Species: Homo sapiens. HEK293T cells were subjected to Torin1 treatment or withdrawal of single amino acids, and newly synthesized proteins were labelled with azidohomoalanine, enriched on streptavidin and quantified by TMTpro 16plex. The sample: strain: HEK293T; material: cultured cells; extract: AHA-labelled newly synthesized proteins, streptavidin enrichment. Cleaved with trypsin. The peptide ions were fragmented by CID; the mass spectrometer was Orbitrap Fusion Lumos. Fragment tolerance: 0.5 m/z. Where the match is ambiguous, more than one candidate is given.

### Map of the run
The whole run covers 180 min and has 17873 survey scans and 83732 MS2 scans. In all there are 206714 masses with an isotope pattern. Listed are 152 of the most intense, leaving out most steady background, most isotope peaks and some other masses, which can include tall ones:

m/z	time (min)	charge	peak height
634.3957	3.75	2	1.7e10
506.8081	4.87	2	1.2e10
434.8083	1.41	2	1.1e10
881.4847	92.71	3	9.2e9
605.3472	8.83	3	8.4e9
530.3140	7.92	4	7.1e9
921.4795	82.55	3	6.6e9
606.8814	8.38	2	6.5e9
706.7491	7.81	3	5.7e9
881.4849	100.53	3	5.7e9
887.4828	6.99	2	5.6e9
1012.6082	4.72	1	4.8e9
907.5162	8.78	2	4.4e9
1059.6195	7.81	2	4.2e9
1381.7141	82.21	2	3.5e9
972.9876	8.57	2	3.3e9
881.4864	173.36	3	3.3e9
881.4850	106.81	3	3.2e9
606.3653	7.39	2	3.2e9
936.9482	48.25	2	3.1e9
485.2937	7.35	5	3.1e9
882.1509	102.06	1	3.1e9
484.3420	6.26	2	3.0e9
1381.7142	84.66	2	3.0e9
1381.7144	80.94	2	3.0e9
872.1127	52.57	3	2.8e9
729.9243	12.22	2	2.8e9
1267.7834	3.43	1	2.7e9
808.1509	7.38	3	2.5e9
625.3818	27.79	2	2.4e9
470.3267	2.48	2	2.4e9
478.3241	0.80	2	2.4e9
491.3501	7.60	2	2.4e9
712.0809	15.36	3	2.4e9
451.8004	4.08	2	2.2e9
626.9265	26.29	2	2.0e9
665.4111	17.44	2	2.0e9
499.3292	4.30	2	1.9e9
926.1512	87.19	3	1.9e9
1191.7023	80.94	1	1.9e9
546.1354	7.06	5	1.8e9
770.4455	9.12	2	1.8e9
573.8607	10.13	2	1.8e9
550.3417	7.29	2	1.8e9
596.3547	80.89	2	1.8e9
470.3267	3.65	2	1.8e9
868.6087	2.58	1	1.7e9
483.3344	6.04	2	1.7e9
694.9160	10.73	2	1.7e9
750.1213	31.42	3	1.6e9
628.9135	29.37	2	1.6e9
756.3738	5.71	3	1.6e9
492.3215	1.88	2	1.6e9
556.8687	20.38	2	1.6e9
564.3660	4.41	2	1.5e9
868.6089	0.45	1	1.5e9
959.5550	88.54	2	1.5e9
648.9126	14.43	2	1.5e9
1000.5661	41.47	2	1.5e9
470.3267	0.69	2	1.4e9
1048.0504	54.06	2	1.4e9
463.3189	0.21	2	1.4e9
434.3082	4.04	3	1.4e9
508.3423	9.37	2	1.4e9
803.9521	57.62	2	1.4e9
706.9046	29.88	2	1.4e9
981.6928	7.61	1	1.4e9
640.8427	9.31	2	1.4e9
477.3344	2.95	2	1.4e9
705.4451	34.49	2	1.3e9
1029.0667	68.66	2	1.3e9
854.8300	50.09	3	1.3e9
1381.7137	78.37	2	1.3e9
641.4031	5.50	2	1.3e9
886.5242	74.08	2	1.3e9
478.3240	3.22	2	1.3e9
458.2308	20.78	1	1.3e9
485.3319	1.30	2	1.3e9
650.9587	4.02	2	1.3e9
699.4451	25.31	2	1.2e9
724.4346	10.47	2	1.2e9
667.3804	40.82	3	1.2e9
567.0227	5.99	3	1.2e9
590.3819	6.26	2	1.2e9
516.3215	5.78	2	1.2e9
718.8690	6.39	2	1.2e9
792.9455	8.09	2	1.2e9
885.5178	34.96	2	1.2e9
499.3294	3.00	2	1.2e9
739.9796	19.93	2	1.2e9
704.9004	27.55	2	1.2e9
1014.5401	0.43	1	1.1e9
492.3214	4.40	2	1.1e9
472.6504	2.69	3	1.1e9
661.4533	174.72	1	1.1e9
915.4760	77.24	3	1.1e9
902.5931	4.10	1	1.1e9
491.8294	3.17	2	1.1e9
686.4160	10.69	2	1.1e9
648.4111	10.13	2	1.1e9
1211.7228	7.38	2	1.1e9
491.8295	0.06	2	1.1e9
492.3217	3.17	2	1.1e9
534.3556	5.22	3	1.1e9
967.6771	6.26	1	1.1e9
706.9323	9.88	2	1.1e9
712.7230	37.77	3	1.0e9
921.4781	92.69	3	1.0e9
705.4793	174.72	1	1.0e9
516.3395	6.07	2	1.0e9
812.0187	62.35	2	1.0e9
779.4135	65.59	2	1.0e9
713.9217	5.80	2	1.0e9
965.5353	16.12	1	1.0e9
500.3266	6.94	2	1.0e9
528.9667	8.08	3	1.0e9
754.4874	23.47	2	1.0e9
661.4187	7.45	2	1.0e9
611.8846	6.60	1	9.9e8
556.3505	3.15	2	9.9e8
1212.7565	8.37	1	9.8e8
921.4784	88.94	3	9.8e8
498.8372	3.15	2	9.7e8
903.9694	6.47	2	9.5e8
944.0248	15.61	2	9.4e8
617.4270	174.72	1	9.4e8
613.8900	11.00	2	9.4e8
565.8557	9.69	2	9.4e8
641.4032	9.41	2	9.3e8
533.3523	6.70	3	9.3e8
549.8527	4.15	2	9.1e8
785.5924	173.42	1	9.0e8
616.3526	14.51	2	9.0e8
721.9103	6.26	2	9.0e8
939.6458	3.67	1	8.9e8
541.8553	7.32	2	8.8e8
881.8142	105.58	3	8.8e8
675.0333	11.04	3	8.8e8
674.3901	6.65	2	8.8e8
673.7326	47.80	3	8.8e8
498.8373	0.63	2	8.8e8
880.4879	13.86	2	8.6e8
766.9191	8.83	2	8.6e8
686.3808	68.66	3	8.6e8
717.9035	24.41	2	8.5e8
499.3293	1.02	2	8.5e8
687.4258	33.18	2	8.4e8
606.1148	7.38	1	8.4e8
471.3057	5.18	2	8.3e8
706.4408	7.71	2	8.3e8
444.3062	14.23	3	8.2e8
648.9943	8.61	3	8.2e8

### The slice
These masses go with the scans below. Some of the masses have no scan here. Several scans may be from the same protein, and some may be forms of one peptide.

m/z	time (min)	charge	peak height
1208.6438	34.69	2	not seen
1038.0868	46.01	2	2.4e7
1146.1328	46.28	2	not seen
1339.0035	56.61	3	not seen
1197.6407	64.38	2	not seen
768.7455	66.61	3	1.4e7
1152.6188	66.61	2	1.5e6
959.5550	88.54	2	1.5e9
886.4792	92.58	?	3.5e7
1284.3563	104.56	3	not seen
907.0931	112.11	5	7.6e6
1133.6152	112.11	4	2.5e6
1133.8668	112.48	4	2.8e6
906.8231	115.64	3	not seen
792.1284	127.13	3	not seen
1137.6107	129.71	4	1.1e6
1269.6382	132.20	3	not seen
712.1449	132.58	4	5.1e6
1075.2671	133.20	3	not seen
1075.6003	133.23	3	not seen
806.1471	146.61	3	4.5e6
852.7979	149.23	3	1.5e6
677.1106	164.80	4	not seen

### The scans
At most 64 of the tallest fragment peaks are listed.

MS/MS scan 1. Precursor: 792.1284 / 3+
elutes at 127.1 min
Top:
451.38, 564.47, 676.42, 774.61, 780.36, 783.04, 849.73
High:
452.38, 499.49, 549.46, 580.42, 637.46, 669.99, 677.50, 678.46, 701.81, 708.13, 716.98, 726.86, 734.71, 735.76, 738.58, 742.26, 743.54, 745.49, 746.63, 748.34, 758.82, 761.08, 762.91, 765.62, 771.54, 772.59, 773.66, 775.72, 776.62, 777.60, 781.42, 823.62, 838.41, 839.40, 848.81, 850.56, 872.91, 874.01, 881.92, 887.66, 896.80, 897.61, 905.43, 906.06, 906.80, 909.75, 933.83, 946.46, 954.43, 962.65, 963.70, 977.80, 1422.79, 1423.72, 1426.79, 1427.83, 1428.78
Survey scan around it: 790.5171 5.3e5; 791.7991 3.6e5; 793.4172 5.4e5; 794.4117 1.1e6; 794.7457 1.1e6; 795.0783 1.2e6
Call: not identified

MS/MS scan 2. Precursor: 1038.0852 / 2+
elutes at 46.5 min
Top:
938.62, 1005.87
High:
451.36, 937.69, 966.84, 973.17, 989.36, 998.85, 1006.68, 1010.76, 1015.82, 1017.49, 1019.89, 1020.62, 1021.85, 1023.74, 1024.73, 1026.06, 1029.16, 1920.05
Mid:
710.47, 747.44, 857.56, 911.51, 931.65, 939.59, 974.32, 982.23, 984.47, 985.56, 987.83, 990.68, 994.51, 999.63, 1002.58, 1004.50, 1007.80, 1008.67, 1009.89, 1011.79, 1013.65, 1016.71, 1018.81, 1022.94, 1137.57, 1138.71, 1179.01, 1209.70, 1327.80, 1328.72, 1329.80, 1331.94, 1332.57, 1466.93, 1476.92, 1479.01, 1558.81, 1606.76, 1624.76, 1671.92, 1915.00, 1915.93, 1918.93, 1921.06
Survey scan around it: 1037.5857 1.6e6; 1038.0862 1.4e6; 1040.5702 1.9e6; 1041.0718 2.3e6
Call: [TMTpro]-VITEYLN[Deamidated]AQESAK[TMTpro]
Reliability: 60%
Other possibilities: -
Protein: Staphylococcal nuclease domain-containing protein 1 (SND1, Q7KZF4), if the peptide is right
Peaks accounted for: {"451.36": "y1", "747.44": "b4", "937.69": "y6", "1005.87": "b6-H2O", "1006.68": "b6-H2O M+1", "1023.74": "b6", "1029.16": "prec-H2O²⁺", "1138.71": "b7", "1209.70": "b8", "1466.93": "b10", "1558.81": "y11", "1624.76": "b12", "1671.92": "y12"}

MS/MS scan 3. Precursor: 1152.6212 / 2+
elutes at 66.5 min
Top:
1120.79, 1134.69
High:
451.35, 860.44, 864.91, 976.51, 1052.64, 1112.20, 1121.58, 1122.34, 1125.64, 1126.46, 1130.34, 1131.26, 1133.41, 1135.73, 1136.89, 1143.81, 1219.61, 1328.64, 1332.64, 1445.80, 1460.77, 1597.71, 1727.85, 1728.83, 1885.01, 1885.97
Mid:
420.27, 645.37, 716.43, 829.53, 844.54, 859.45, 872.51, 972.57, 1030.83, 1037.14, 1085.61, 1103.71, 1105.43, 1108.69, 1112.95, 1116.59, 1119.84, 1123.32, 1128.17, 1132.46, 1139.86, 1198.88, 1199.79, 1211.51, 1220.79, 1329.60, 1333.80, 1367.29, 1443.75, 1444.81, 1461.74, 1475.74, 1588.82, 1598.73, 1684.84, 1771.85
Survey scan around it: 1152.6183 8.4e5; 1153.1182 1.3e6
Call: [TMTpro]-DLSSHQLNEFLAQTLQR
Reliability: 90%
Other possibilities: -
Protein: Leukotriene A-4 hydrolase (LTA4H, P09960)
Peaks accounted for: {"420.27": "b1", "645.37": "y5", "716.43": "y6", "829.53": "y7", "844.54": "b5", "972.57": "b6", "976.51": "y8", "1085.61": "b7", "1105.43": "y9", "1143.81": "prec-H2O²⁺", "1219.61": "y10", "1220.79": "y10 M+1", "1328.64": "b9", "1329.60": "b9 M+1", "1332.64": "y11", "1333.80": "y11 M+1", "1443.75": "y12-NH3", "1444.81": "y12-NH3 M+1", "1460.77": "y12", "1461.74": "y12 M+1", "1475.74": "b10", "1588.82": "b11", "1597.71": "y13", "1598.73": "y13 M+1", "1684.84": "y14", "1771.85": "y15", "1885.01": "y16", "1885.97": "y16 M+1"}

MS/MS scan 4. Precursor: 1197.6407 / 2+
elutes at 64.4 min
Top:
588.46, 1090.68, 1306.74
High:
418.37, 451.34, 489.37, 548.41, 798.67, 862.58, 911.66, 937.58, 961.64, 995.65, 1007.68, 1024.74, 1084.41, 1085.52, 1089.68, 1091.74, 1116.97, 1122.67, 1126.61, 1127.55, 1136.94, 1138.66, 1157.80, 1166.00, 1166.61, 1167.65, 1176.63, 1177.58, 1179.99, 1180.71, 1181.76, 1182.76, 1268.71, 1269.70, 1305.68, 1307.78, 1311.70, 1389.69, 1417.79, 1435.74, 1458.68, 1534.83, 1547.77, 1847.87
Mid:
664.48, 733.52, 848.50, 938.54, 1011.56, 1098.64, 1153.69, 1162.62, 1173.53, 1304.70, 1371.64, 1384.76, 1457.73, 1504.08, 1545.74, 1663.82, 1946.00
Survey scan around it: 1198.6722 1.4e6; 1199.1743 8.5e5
Call: [TMTpro]-SGQSALYDALFSSQSPK[TMTpro]
Reliability: 90%
Other possibilities: -
Protein: E3 SUMO-protein ligase RanBP2 (RANBP2, P49792) (or a close relative)
Peaks accounted for: {"451.34": "y1", "548.41": "y2", "664.48": "b4", "848.50": "b6", "937.58": "y6", "1011.56": "b7", "1084.41": "y7", "1098.64": "a8", "1126.61": "b8", "1180.71": "y8-NH3 or b9-NH3", "1268.71": "y9", "1269.70": "y9 M+1", "1457.73": "b11", "1946.00": "y15"}

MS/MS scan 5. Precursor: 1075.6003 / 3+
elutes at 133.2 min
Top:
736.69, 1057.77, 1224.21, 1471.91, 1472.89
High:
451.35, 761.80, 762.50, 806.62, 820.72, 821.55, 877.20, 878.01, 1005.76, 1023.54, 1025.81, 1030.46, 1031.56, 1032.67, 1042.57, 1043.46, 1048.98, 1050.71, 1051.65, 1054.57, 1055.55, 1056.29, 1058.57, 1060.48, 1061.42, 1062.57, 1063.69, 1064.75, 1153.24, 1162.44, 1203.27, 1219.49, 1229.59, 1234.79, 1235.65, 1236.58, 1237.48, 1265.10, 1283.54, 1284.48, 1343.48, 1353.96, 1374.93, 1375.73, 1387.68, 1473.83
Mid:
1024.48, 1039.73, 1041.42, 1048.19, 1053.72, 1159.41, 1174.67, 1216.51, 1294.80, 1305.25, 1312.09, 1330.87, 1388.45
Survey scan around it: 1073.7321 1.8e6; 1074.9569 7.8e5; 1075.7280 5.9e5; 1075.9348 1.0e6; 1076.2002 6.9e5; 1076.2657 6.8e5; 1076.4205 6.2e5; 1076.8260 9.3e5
Call: [TMTpro]-DHYIFSVESTGVLPPDVLVSEAIK[TMTpro] with an M+1 precursor
Reliability: 60%
Other possibilities: -
Protein: DNA-directed RNA polymerases I and III subunit RPAC1 (POLR1C, O15160), if the peptide is right
Peaks accounted for: {"451.35": "y1", "736.69": "y11²⁺", "820.72": "b12²⁺", "877.20": "b13²⁺", "1031.56": "b16²⁺", "1063.69": "y7", "1064.75": "y7 M+1", "1330.87": "b22²⁺", "1374.93": "y10", "1387.68": "b23²⁺", "1471.91": "y11", "1472.89": "y11 M+1"}

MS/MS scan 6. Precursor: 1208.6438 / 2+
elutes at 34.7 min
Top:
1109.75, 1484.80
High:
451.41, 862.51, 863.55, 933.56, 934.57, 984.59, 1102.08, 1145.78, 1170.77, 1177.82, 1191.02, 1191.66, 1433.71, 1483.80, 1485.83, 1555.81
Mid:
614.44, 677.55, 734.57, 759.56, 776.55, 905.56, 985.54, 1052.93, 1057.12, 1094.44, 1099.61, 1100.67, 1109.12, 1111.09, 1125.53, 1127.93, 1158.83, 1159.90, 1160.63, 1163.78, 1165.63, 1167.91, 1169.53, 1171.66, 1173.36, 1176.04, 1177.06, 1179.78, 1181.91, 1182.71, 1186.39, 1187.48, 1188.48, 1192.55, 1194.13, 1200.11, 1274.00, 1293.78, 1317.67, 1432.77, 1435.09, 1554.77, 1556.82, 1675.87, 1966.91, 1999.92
Call: [TMTpro]-ISTQQAPSEADLEQYK[TMTpro]
Reliability: 99%
Other possibilities: -
Protein: Sec1 family domain-containing protein 1 (SCFD1, Q8WVM8)
Peaks accounted for: {"451.41": "y1", "614.44": "y2", "734.57": "b4", "862.51": "b5", "905.56": "a6", "933.56": "b6", "934.57": "b6 M+1", "984.59": "y5", "985.54": "y5 M+1", "1099.61": "y6", "1170.77": "y7", "1171.66": "y7 M+1", "1317.67": "b10", "1432.77": "b11", "1483.80": "y10", "1554.77": "y11"}

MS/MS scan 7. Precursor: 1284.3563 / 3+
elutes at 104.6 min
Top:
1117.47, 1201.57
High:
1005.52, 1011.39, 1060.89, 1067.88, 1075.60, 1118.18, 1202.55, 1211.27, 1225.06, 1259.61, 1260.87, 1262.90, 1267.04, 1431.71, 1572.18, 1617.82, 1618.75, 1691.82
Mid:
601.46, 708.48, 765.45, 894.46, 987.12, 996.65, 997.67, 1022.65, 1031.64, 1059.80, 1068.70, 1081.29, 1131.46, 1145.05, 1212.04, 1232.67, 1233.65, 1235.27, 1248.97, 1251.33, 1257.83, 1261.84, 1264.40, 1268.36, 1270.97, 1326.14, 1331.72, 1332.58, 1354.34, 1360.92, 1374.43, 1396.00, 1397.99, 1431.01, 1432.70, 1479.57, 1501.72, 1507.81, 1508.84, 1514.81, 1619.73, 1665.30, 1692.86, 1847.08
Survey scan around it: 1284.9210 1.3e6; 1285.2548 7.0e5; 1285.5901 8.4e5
Call: [TMTpro]-TMELK[TMTpro]PLN[Deamidated]VSNNALVWTASDYADGEAK[TMTpro]
Reliability: 30%
Other possibilities: [TMTpro]-TMELK[TMTpro]PLNVSN[Deamidated]NALVWTASDYADGEAK[TMTpro], probability 30%; [TMTpro]-TMELK[TMTpro]PLNVSNN[Deamidated]ALVWTASDYADGEAK[TMTpro], probability 20%
Protein: E3 SUMO-protein ligase RanBP2 (RANBP2, P49792), if the peptide is right
Peaks accounted for (best match): {"708.48": "y4", "894.46": "y6", "1067.88": "b14²⁺", "1117.47": "b15²⁺", "1201.57": "b16-H2O²⁺", "1259.61": "y9", "1397.99": "b20²⁺", "1431.71": "y11", "1432.70": "y11 M+1", "1479.57": "b21²⁺", "1514.81": "b22²⁺", "1572.18": "b23²⁺", "1617.82": "y12", "1618.75": "y12 M+1", "1665.30": "b25²⁺", "1691.82": "b26-H2O²⁺"}

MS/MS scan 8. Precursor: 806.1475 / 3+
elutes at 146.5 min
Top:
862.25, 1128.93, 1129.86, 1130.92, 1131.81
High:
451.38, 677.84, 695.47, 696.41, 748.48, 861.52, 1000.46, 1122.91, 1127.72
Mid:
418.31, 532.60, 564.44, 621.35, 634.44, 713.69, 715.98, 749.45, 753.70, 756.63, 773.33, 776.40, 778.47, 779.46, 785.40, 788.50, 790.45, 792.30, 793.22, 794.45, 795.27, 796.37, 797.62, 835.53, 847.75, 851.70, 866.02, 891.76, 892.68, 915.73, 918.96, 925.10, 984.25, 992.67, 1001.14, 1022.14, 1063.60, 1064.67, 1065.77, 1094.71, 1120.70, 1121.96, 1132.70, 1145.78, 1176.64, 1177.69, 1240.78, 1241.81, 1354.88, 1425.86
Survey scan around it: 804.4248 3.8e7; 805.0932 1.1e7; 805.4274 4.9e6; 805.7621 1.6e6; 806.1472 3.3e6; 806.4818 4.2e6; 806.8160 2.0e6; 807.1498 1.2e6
Call: [TMTpro]-ISENLMAIIK[TMTpro]PYFLR
Reliability: 99%
Other possibilities: -
Protein: DNA excision repair protein ERCC-6-like (ERCC6L, Q2NKX8)
Peaks accounted for: {"418.31": "b1", "532.60": "b7²⁺", "564.44": "y6²⁺", "621.35": "y7²⁺", "634.44": "b3", "677.84": "y8²⁺", "695.47": "y5", "748.48": "b4", "749.45": "b4 M+1", "778.47": "y10²⁺", "861.52": "b5 or b10²⁺", "992.67": "b6", "1000.46": "y14²⁺", "1063.60": "b7", "1121.96": "b14²⁺", "1127.72": "y6", "1176.64": "b8", "1177.69": "b8 M+1", "1240.78": "y7"}

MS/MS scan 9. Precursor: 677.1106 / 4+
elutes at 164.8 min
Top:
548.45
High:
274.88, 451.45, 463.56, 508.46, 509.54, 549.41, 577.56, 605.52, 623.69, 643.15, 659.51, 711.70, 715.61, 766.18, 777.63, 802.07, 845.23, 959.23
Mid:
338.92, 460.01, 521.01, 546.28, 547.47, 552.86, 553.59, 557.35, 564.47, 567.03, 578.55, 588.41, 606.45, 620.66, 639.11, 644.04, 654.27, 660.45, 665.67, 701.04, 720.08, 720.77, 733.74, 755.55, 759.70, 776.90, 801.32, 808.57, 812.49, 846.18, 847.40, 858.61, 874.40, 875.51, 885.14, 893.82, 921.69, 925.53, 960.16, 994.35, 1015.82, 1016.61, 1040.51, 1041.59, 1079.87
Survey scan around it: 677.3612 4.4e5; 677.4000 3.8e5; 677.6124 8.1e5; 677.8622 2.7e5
Call: [TMTpro]-MFTAGIDLMDMASDILQPK[TMTpro]
Reliability: 99%
Other possibilities: -
Protein: Delta(3,5)-Delta(2,4)-dienoyl-CoA isomerase, mitochondrial (ECH1, Q13011)
Peaks accounted for: {"274.88": "y2²⁺", "338.92": "y3²⁺", "451.45": "y1", "548.45": "y2", "549.41": "y2 M+1", "552.86": "y7²⁺", "577.56": "b8²⁺", "588.41": "y8²⁺", "643.15": "b9²⁺", "654.27": "y9²⁺", "711.70": "y10²⁺", "755.55": "b4", "766.18": "b11²⁺", "776.90": "y11²⁺", "801.32": "b12²⁺", "812.49": "b5", "845.23": "b13²⁺", "925.53": "b6", "959.23": "b15²⁺", "1015.82": "b16²⁺", "1040.51": "b7", "1041.59": "b7 M+1"}

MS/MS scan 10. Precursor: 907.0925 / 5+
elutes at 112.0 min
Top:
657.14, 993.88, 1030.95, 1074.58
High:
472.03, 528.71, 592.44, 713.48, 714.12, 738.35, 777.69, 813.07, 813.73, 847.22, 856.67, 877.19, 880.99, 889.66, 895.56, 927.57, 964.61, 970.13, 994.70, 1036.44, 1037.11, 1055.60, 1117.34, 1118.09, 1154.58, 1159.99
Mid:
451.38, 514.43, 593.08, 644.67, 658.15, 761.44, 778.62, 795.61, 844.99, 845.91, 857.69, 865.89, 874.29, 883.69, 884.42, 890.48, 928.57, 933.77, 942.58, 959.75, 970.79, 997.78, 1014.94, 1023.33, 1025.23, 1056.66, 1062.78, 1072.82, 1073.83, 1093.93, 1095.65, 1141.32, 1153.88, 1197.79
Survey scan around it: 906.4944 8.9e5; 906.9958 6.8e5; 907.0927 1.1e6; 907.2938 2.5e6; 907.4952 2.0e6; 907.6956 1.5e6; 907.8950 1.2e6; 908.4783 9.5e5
Call: [TMTpro]-LHEEEIQELQAQIQEQHVQIDVDVSK[TMTpro]PDLTAALR
Reliability: 99%
Other possibilities: -
Protein: Vimentin (VIM, P08670)
Peaks accounted for: {"472.03": "b5²⁺", "592.44": "b7²⁺", "657.14": "b8²⁺", "713.48": "b9²⁺", "777.69": "b10²⁺", "813.07": "b11²⁺", "856.67": "y8", "877.19": "b12²⁺", "933.77": "b13²⁺", "942.58": "b5", "970.13": "y23³⁺", "993.88": "y24³⁺", "997.78": "b14²⁺", "1023.33": "y16²⁺", "1036.44": "y25³⁺", "1055.60": "b6", "1056.66": "b6 M+1", "1072.82": "y17²⁺", "1117.34": "y27³⁺", "1141.32": "y18²⁺", "1159.99": "y28³⁺"}

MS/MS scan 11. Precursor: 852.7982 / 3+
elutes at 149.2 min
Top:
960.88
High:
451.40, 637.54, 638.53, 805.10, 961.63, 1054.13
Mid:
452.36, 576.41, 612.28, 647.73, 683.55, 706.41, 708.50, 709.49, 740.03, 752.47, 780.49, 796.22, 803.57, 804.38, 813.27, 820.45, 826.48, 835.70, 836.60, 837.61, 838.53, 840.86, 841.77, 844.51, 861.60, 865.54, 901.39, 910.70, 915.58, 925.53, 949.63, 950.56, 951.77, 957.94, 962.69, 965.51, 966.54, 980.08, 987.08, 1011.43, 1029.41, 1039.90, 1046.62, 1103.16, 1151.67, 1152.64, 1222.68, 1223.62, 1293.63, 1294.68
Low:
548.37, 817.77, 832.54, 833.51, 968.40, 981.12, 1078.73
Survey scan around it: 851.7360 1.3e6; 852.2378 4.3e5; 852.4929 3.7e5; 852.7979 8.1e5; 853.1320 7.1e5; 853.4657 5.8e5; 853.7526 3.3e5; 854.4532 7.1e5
Call: [TMTpro]-TMLDSLWAAGQELQAWK[TMTpro]
Reliability: 99%
Other possibilities: -
Protein: Triokinase/FMN cyclase (TKFC, Q3LXA3)
Peaks accounted for: {"451.40": "y1", "452.36": "y1 M+1", "637.54": "y2", "638.53": "y2 M+1", "708.50": "y3", "709.49": "y3 M+1", "740.03": "b11²⁺", "836.60": "y4", "949.63": "y5", "950.56": "y5 M+1", "960.88": "b15²⁺", "965.51": "b6", "1078.73": "y6", "1151.67": "b7", "1152.64": "b7 M+1", "1222.68": "b8", "1223.62": "b8 M+1"}

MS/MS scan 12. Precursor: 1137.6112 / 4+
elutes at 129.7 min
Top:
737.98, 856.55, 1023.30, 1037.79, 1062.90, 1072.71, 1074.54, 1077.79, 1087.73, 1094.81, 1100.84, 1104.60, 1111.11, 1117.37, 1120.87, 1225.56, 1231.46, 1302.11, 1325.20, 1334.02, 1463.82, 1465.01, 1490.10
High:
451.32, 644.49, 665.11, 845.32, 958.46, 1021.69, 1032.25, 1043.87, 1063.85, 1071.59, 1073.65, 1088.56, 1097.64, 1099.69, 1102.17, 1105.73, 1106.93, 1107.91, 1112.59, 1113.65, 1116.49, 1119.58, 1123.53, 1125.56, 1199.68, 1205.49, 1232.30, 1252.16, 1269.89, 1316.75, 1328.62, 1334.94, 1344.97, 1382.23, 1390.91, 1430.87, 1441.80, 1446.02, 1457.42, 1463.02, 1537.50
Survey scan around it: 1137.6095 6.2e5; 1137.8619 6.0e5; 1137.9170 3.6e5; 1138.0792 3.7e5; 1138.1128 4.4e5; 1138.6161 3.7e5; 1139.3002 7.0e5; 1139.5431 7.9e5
Call: [TMTpro]-LH[Oxidation]EEEIQELQAQIQEQHVQIDVDVSK[TMTpro]PDLTAALR
Reliability: 35%
Other possibilities: -
Protein: Vimentin (VIM, P08670), if the peptide is right
Peaks accounted for: {"644.49": "y6", "856.55": "y8", "958.46": "b5", "1071.59": "b6", "1072.71": "y17²⁺", "1199.68": "b7", "1205.49": "y19²⁺", "1252.16": "b18²⁺", "1269.89": "y20²⁺", "1328.62": "b8", "1334.02": "y21²⁺", "1441.80": "b9", "1490.10": "y24²⁺", "1537.50": "b23²⁺"}

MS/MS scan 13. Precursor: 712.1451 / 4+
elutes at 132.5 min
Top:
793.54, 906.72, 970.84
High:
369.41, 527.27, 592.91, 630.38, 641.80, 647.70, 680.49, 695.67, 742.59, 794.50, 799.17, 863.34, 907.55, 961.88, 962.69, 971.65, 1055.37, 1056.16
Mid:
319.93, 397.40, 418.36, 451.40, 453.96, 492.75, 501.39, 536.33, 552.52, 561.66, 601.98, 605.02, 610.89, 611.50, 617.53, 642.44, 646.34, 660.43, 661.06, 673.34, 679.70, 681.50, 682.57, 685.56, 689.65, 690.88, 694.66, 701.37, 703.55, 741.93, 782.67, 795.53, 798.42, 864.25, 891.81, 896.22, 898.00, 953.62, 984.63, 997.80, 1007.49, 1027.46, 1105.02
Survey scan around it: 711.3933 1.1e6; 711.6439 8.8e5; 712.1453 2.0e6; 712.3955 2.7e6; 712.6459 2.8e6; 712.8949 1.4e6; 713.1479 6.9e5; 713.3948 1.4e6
Call: [TMTpro]-LFDLIQSELYVRPDDVHVNIR
Reliability: 99%
Other possibilities: -
Protein: E3 SUMO-protein ligase RanBP2 (RANBP2, P49792) (or a close relative)
Peaks accounted for: {"319.93": "y5²⁺", "369.41": "y6²⁺", "418.36": "b1", "453.96": "b5²⁺", "501.39": "y4", "605.02": "y15³⁺", "610.89": "y10²⁺", "647.70": "y16³⁺", "660.43": "y11²⁺", "680.49": "b3", "681.50": "b3 M+1", "741.93": "y12²⁺", "793.54": "b4", "794.50": "b4 M+1", "798.42": "y13²⁺", "863.34": "y14²⁺", "891.81": "b12²⁺", "906.72": "y15²⁺ or b5", "970.84": "y16²⁺", "997.80": "b14²⁺", "1055.37": "b15²⁺"}

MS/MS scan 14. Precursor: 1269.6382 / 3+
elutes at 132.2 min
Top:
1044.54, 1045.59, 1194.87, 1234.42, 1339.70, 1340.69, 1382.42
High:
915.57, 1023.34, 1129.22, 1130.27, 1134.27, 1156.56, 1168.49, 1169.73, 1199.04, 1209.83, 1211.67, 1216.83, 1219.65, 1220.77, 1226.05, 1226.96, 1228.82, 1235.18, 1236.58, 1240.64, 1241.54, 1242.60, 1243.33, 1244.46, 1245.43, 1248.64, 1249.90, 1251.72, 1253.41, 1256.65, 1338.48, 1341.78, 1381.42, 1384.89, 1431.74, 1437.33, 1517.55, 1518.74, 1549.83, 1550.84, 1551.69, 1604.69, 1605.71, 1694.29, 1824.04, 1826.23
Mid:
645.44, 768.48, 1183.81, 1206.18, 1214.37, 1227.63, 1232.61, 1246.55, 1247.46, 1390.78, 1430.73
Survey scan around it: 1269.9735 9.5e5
Call: [TMTpro]-DGQYFEPVVPLPDLVEVSSGEENEQVVFSHR with an M+1 precursor
Reliability: 80%
Other possibilities: [TMTpro]-DGQYFEPVVPLPDLVEVSSGEEN[Deamidated]EQVVFSHR, probability 10%
Protein: E3 SUMO-protein ligase RanBP2 (RANBP2, P49792) (or a close relative)
Peaks accounted for (best match): {"645.44": "y5", "768.48": "b4", "915.57": "b5 or y25-H2O³⁺", "1023.34": "y18²⁺", "1044.54": "b6", "1045.59": "b6 M+1", "1129.22": "y20²⁺", "1227.63": "y10-NH3", "1234.42": "y22²⁺", "1240.64": "b8", "1339.70": "b9", "1340.69": "b9 M+1", "1430.73": "y12", "1437.33": "y26-H2O²⁺", "1549.83": "b11", "1550.84": "b11 M+1", "1604.69": "y14", "1605.71": "y14 M+1", "1694.29": "y30²⁺"}

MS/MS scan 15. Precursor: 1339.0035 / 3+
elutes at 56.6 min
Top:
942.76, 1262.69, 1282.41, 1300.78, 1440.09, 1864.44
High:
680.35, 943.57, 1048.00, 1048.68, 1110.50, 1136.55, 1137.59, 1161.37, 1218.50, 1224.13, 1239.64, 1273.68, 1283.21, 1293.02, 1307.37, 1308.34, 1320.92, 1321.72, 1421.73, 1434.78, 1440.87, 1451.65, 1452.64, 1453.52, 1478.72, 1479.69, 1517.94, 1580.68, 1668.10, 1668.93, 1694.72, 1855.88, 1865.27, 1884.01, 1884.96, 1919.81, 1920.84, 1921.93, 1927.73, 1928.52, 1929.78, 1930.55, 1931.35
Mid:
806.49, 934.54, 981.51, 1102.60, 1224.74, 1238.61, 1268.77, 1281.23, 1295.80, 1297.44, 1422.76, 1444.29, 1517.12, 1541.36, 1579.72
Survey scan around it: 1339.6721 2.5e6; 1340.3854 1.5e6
Call: [TMTpro]-GSGTGAAGASDTTIK[TMTpro]PNPEN[Deamidated]TGPTLEWDNYDLR
Reliability: 70%
Other possibilities: [TMTpro]-GSGTGAAGASDTTIK[TMTpro]PN[Deamidated]PENTGPTLEWDNYDLR, probability 5%
Protein: E3 SUMO-protein ligase RanBP2 (RANBP2, P49792) (or a close relative), if the peptide is right
Peaks accounted for (best match): {"680.35": "y5", "806.49": "b7", "934.54": "b9", "942.76": "b15²⁺", "981.51": "y7", "1048.00": "b17²⁺", "1110.50": "y8", "1136.55": "b11", "1137.59": "b11 M+1", "1161.37": "b19²⁺", "1218.50": "b20²⁺ or y32³⁺", "1273.68": "y19-H2O²⁺", "1282.41": "y19²⁺", "1421.73": "y11", "1422.76": "y11 M+1", "1440.09": "y22²⁺", "1444.29": "b25-H2O²⁺", "1451.65": "b14", "1452.64": "b14 M+1", "1478.72": "y12", "1479.69": "y12 M+1", "1517.94": "b26²⁺", "1541.36": "y24²⁺", "1579.72": "y13", "1580.68": "y13 M+1", "1668.10": "b28²⁺", "1694.72": "y14", "1864.44": "b31²⁺", "1884.01": "b15", "1884.96": "b15 M+1"}

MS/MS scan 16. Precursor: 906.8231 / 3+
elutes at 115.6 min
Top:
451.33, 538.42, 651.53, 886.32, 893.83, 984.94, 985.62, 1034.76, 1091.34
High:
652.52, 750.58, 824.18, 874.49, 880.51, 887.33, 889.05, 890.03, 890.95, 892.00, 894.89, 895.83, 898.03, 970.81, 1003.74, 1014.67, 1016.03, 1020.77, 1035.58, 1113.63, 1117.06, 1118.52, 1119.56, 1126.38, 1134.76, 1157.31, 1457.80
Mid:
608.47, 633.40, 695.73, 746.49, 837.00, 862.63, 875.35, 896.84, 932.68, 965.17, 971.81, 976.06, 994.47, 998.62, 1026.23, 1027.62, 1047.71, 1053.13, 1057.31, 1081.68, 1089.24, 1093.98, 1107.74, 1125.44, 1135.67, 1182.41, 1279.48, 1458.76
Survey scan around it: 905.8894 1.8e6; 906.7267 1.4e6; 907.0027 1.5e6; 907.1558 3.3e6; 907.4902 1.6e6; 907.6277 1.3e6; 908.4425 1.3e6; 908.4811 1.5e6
Call: [TMTpro]-QEALQEDPLESFNYVLSK[TMTpro]
Reliability: 99%
Other possibilities: -
Protein: DNA excision repair protein ERCC-6-like (ERCC6L, Q2NKX8)
Peaks accounted for: {"451.33": "y1", "538.42": "y2", "633.40": "b3", "651.53": "y3", "652.52": "y3 M+1", "746.49": "b4", "750.58": "y4", "874.49": "b5", "875.35": "b5 M+1", "976.06": "b14-H2O²⁺", "984.94": "b14²⁺", "1003.74": "b6", "1027.62": "y6", "1034.76": "b15²⁺", "1091.34": "b16²⁺", "1118.52": "b7", "1119.56": "b7 M+1", "1134.76": "b17²⁺", "1457.80": "b10", "1458.76": "b10 M+1"}

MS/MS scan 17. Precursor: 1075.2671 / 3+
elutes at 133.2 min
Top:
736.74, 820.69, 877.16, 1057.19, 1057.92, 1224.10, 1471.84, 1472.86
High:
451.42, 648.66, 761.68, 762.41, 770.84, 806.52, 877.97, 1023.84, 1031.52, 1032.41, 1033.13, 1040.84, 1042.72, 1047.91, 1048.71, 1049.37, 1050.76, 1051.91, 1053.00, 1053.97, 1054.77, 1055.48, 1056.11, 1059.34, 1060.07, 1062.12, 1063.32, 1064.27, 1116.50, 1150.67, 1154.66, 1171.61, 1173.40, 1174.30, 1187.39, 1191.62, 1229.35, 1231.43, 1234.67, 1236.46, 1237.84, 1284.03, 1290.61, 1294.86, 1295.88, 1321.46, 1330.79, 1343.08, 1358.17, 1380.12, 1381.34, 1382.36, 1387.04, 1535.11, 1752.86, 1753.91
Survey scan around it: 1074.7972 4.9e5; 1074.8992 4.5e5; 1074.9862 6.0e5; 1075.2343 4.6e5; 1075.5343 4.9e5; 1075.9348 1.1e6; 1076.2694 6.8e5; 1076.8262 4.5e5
Call: [TMTpro]-DHYIFSVESTGVLPPDVLVSEAIK[TMTpro]
Reliability: 90%
Other possibilities: -
Protein: DNA-directed RNA polymerases I and III subunit RPAC1 (POLR1C, O15160)
Peaks accounted for: {"451.42": "y1", "648.66": "b8²⁺", "736.74": "y11²⁺", "770.84": "b11²⁺", "820.69": "b12²⁺", "877.16": "b13²⁺", "1031.52": "b16²⁺", "1187.39": "b19²⁺ or y20-H2O²⁺", "1330.79": "b22²⁺", "1387.04": "b23²⁺", "1471.84": "y11", "1472.86": "y11 M+1", "1752.86": "b13", "1753.91": "b13 M+1"}

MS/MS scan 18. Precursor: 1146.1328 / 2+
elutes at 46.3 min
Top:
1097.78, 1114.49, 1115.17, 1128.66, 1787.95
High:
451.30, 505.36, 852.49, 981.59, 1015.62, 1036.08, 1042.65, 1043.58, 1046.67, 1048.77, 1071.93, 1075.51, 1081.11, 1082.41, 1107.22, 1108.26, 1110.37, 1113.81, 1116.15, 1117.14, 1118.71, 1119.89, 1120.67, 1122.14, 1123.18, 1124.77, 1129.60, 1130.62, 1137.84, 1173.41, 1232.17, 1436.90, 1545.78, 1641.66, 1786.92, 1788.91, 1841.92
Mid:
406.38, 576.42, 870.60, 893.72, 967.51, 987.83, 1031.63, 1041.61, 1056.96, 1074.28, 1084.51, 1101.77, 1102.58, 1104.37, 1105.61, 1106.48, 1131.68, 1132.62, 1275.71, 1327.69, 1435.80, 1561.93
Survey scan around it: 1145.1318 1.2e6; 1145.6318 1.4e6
Call: [TMTpro]-TVPQSSLTMGQ[Deamidated]LYEK[TMTpro]
Reliability: 25%
Other possibilities: -
Protein: Gamma-aminobutyric acid receptor-associated protein-like 2 (GABARAPL2, P60520), if the peptide is right
Peaks accounted for: {"406.38": "b1", "451.30": "y1", "505.36": "b2", "967.51": "y5-H2O", "1042.65": "y6", "1101.77": "b8-NH3", "1118.71": "b8", "1173.41": "y7", "1435.80": "b11", "1561.93": "y11", "1786.92": "y13"}

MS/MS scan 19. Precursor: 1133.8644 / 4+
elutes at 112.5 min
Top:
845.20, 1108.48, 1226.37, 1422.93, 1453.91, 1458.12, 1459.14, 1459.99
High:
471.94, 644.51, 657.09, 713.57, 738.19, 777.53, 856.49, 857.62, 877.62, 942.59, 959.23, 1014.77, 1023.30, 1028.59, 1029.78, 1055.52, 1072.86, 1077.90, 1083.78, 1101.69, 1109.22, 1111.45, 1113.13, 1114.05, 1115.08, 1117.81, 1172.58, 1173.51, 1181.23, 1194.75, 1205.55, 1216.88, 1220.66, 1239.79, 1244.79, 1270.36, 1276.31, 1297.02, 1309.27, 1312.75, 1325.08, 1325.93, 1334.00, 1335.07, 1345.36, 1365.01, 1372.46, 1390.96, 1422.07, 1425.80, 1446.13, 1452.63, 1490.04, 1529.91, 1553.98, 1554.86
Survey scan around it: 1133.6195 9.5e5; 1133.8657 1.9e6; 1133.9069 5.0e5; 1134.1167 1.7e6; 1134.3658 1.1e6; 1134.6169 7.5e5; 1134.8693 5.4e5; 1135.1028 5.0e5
Call: [TMTpro]-LHEEEIQELQAQIQEQ[Deamidated]HVQIDVDVSK[TMTpro]PDLTAALR
Reliability: 20%
Other possibilities: [TMTpro]-LHEEEIQELQAQIQEQHVQIDVDVSK[TMTpro]PDLTAALR with an M+1 precursor, probability 15%; [TMTpro]-LHEEEIQELQAQ[Deamidated]IQEQHVQIDVDVSK[TMTpro]PDLTAALR, probability 15%; [TMTpro]-LHEEEIQELQ[Deamidated]AQIQEQHVQIDVDVSK[TMTpro]PDLTAALR, probability 15%
Protein: Vimentin (VIM, P08670), if the peptide is right
Peaks accounted for (best match): {"471.94": "b5²⁺", "644.51": "y6", "657.09": "b8²⁺", "713.57": "b9²⁺", "738.19": "y11²⁺", "777.53": "b10²⁺", "845.20": "y13²⁺", "856.49": "y8", "857.62": "y8 M+1", "942.59": "b5", "959.23": "y15²⁺", "1023.30": "y16²⁺", "1055.52": "b6", "1072.86": "y17²⁺", "1205.55": "y19²⁺", "1226.37": "b26³⁺", "1244.79": "b18²⁺", "1270.36": "y20²⁺", "1297.02": "b28³⁺", "1312.75": "b8", "1334.00": "y21²⁺", "1372.46": "y33³⁺", "1390.96": "y22²⁺", "1422.93": "b21²⁺", "1425.80": "b9", "1529.91": "b23²⁺", "1553.98": "b10", "1554.86": "b10 M+1"}

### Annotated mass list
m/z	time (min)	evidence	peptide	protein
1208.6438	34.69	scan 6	[TMTpro]-ISTQQAPSEADLEQYK[TMTpro]	SCFD1
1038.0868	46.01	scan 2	[TMTpro]-VITEYLN[Deamidated]AQESAK[TMTpro] (uncertain)	SND1, if the peptide is right
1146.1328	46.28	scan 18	[TMTpro]-TVPQSSLTMGQ[Deamidated]LYEK[TMTpro] (only a guess)	GABARAPL2, if the peptide is right
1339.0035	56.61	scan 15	[TMTpro]-GSGTGAAGASDTTIK[TMTpro]PNPEN[Deamidated]TGPTLEWDNYDLR (uncertain)	RANBP2 (or a close relative), if the peptide is right
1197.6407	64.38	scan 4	[TMTpro]-SGQSALYDALFSSQSPK[TMTpro]	RANBP2 (or a close relative)
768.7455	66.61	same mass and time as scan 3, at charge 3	[TMTpro]-DLSSHQLNEFLAQTLQR	LTA4H
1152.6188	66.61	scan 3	[TMTpro]-DLSSHQLNEFLAQTLQR	LTA4H
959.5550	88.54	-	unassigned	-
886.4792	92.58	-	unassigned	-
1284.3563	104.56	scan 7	[TMTpro]-TMELK[TMTpro]PLN[Deamidated]VSNNALVWTASDYADGEAK[TMTpro] (only a guess)	RANBP2, if the peptide is right
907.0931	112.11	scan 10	[TMTpro]-LHEEEIQELQAQIQEQHVQIDVDVSK[TMTpro]PDLTAALR	VIM
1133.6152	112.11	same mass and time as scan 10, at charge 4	[TMTpro]-LHEEEIQELQAQIQEQHVQIDVDVSK[TMTpro]PDLTAALR	VIM
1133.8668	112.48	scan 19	[TMTpro]-LHEEEIQELQAQIQEQ[Deamidated]HVQIDVDVSK[TMTpro]PDLTAALR (only a guess)	VIM, if the peptide is right
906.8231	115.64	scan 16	[TMTpro]-QEALQEDPLESFNYVLSK[TMTpro]	ERCC6L
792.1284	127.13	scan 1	unassigned	-
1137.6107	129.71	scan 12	[TMTpro]-LH[Oxidation]EEEIQELQAQIQEQHVQIDVDVSK[TMTpro]PDLTAALR (only a guess)	VIM, if the peptide is right
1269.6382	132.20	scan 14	[TMTpro]-DGQYFEPVVPLPDLVEVSSGEENEQVVFSHR with an M+1 precursor (uncertain)	RANBP2 (or a close relative)
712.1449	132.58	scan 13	[TMTpro]-LFDLIQSELYVRPDDVHVNIR	RANBP2 (or a close relative)
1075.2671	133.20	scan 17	[TMTpro]-DHYIFSVESTGVLPPDVLVSEAIK[TMTpro]	POLR1C
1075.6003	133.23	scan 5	[TMTpro]-DHYIFSVESTGVLPPDVLVSEAIK[TMTpro] with an M+1 precursor (uncertain)	POLR1C, if the peptide is right
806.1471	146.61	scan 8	[TMTpro]-ISENLMAIIK[TMTpro]PYFLR	ERCC6L
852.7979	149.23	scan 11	[TMTpro]-TMLDSLWAAGQELQAWK[TMTpro]	TKFC
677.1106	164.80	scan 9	[TMTpro]-MFTAGIDLMDMASDILQPK[TMTpro]	ECH1

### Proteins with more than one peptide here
- Scans 4, 13 and 14: 3 peptides of E3 SUMO-protein ligase RanBP2 (RANBP2, P49792). These scans cover residues 150-170, 380-396 and 2306-2336 of its 3224 residues. Each could also come from a close relative. Scans 7 and 15 may belong here too.
- Scans 8 and 16: 2 peptides of DNA excision repair protein ERCC-6-like (ERCC6L, Q2NKX8). These scans cover residues 313-327 and 854-871 of its 1250 residues.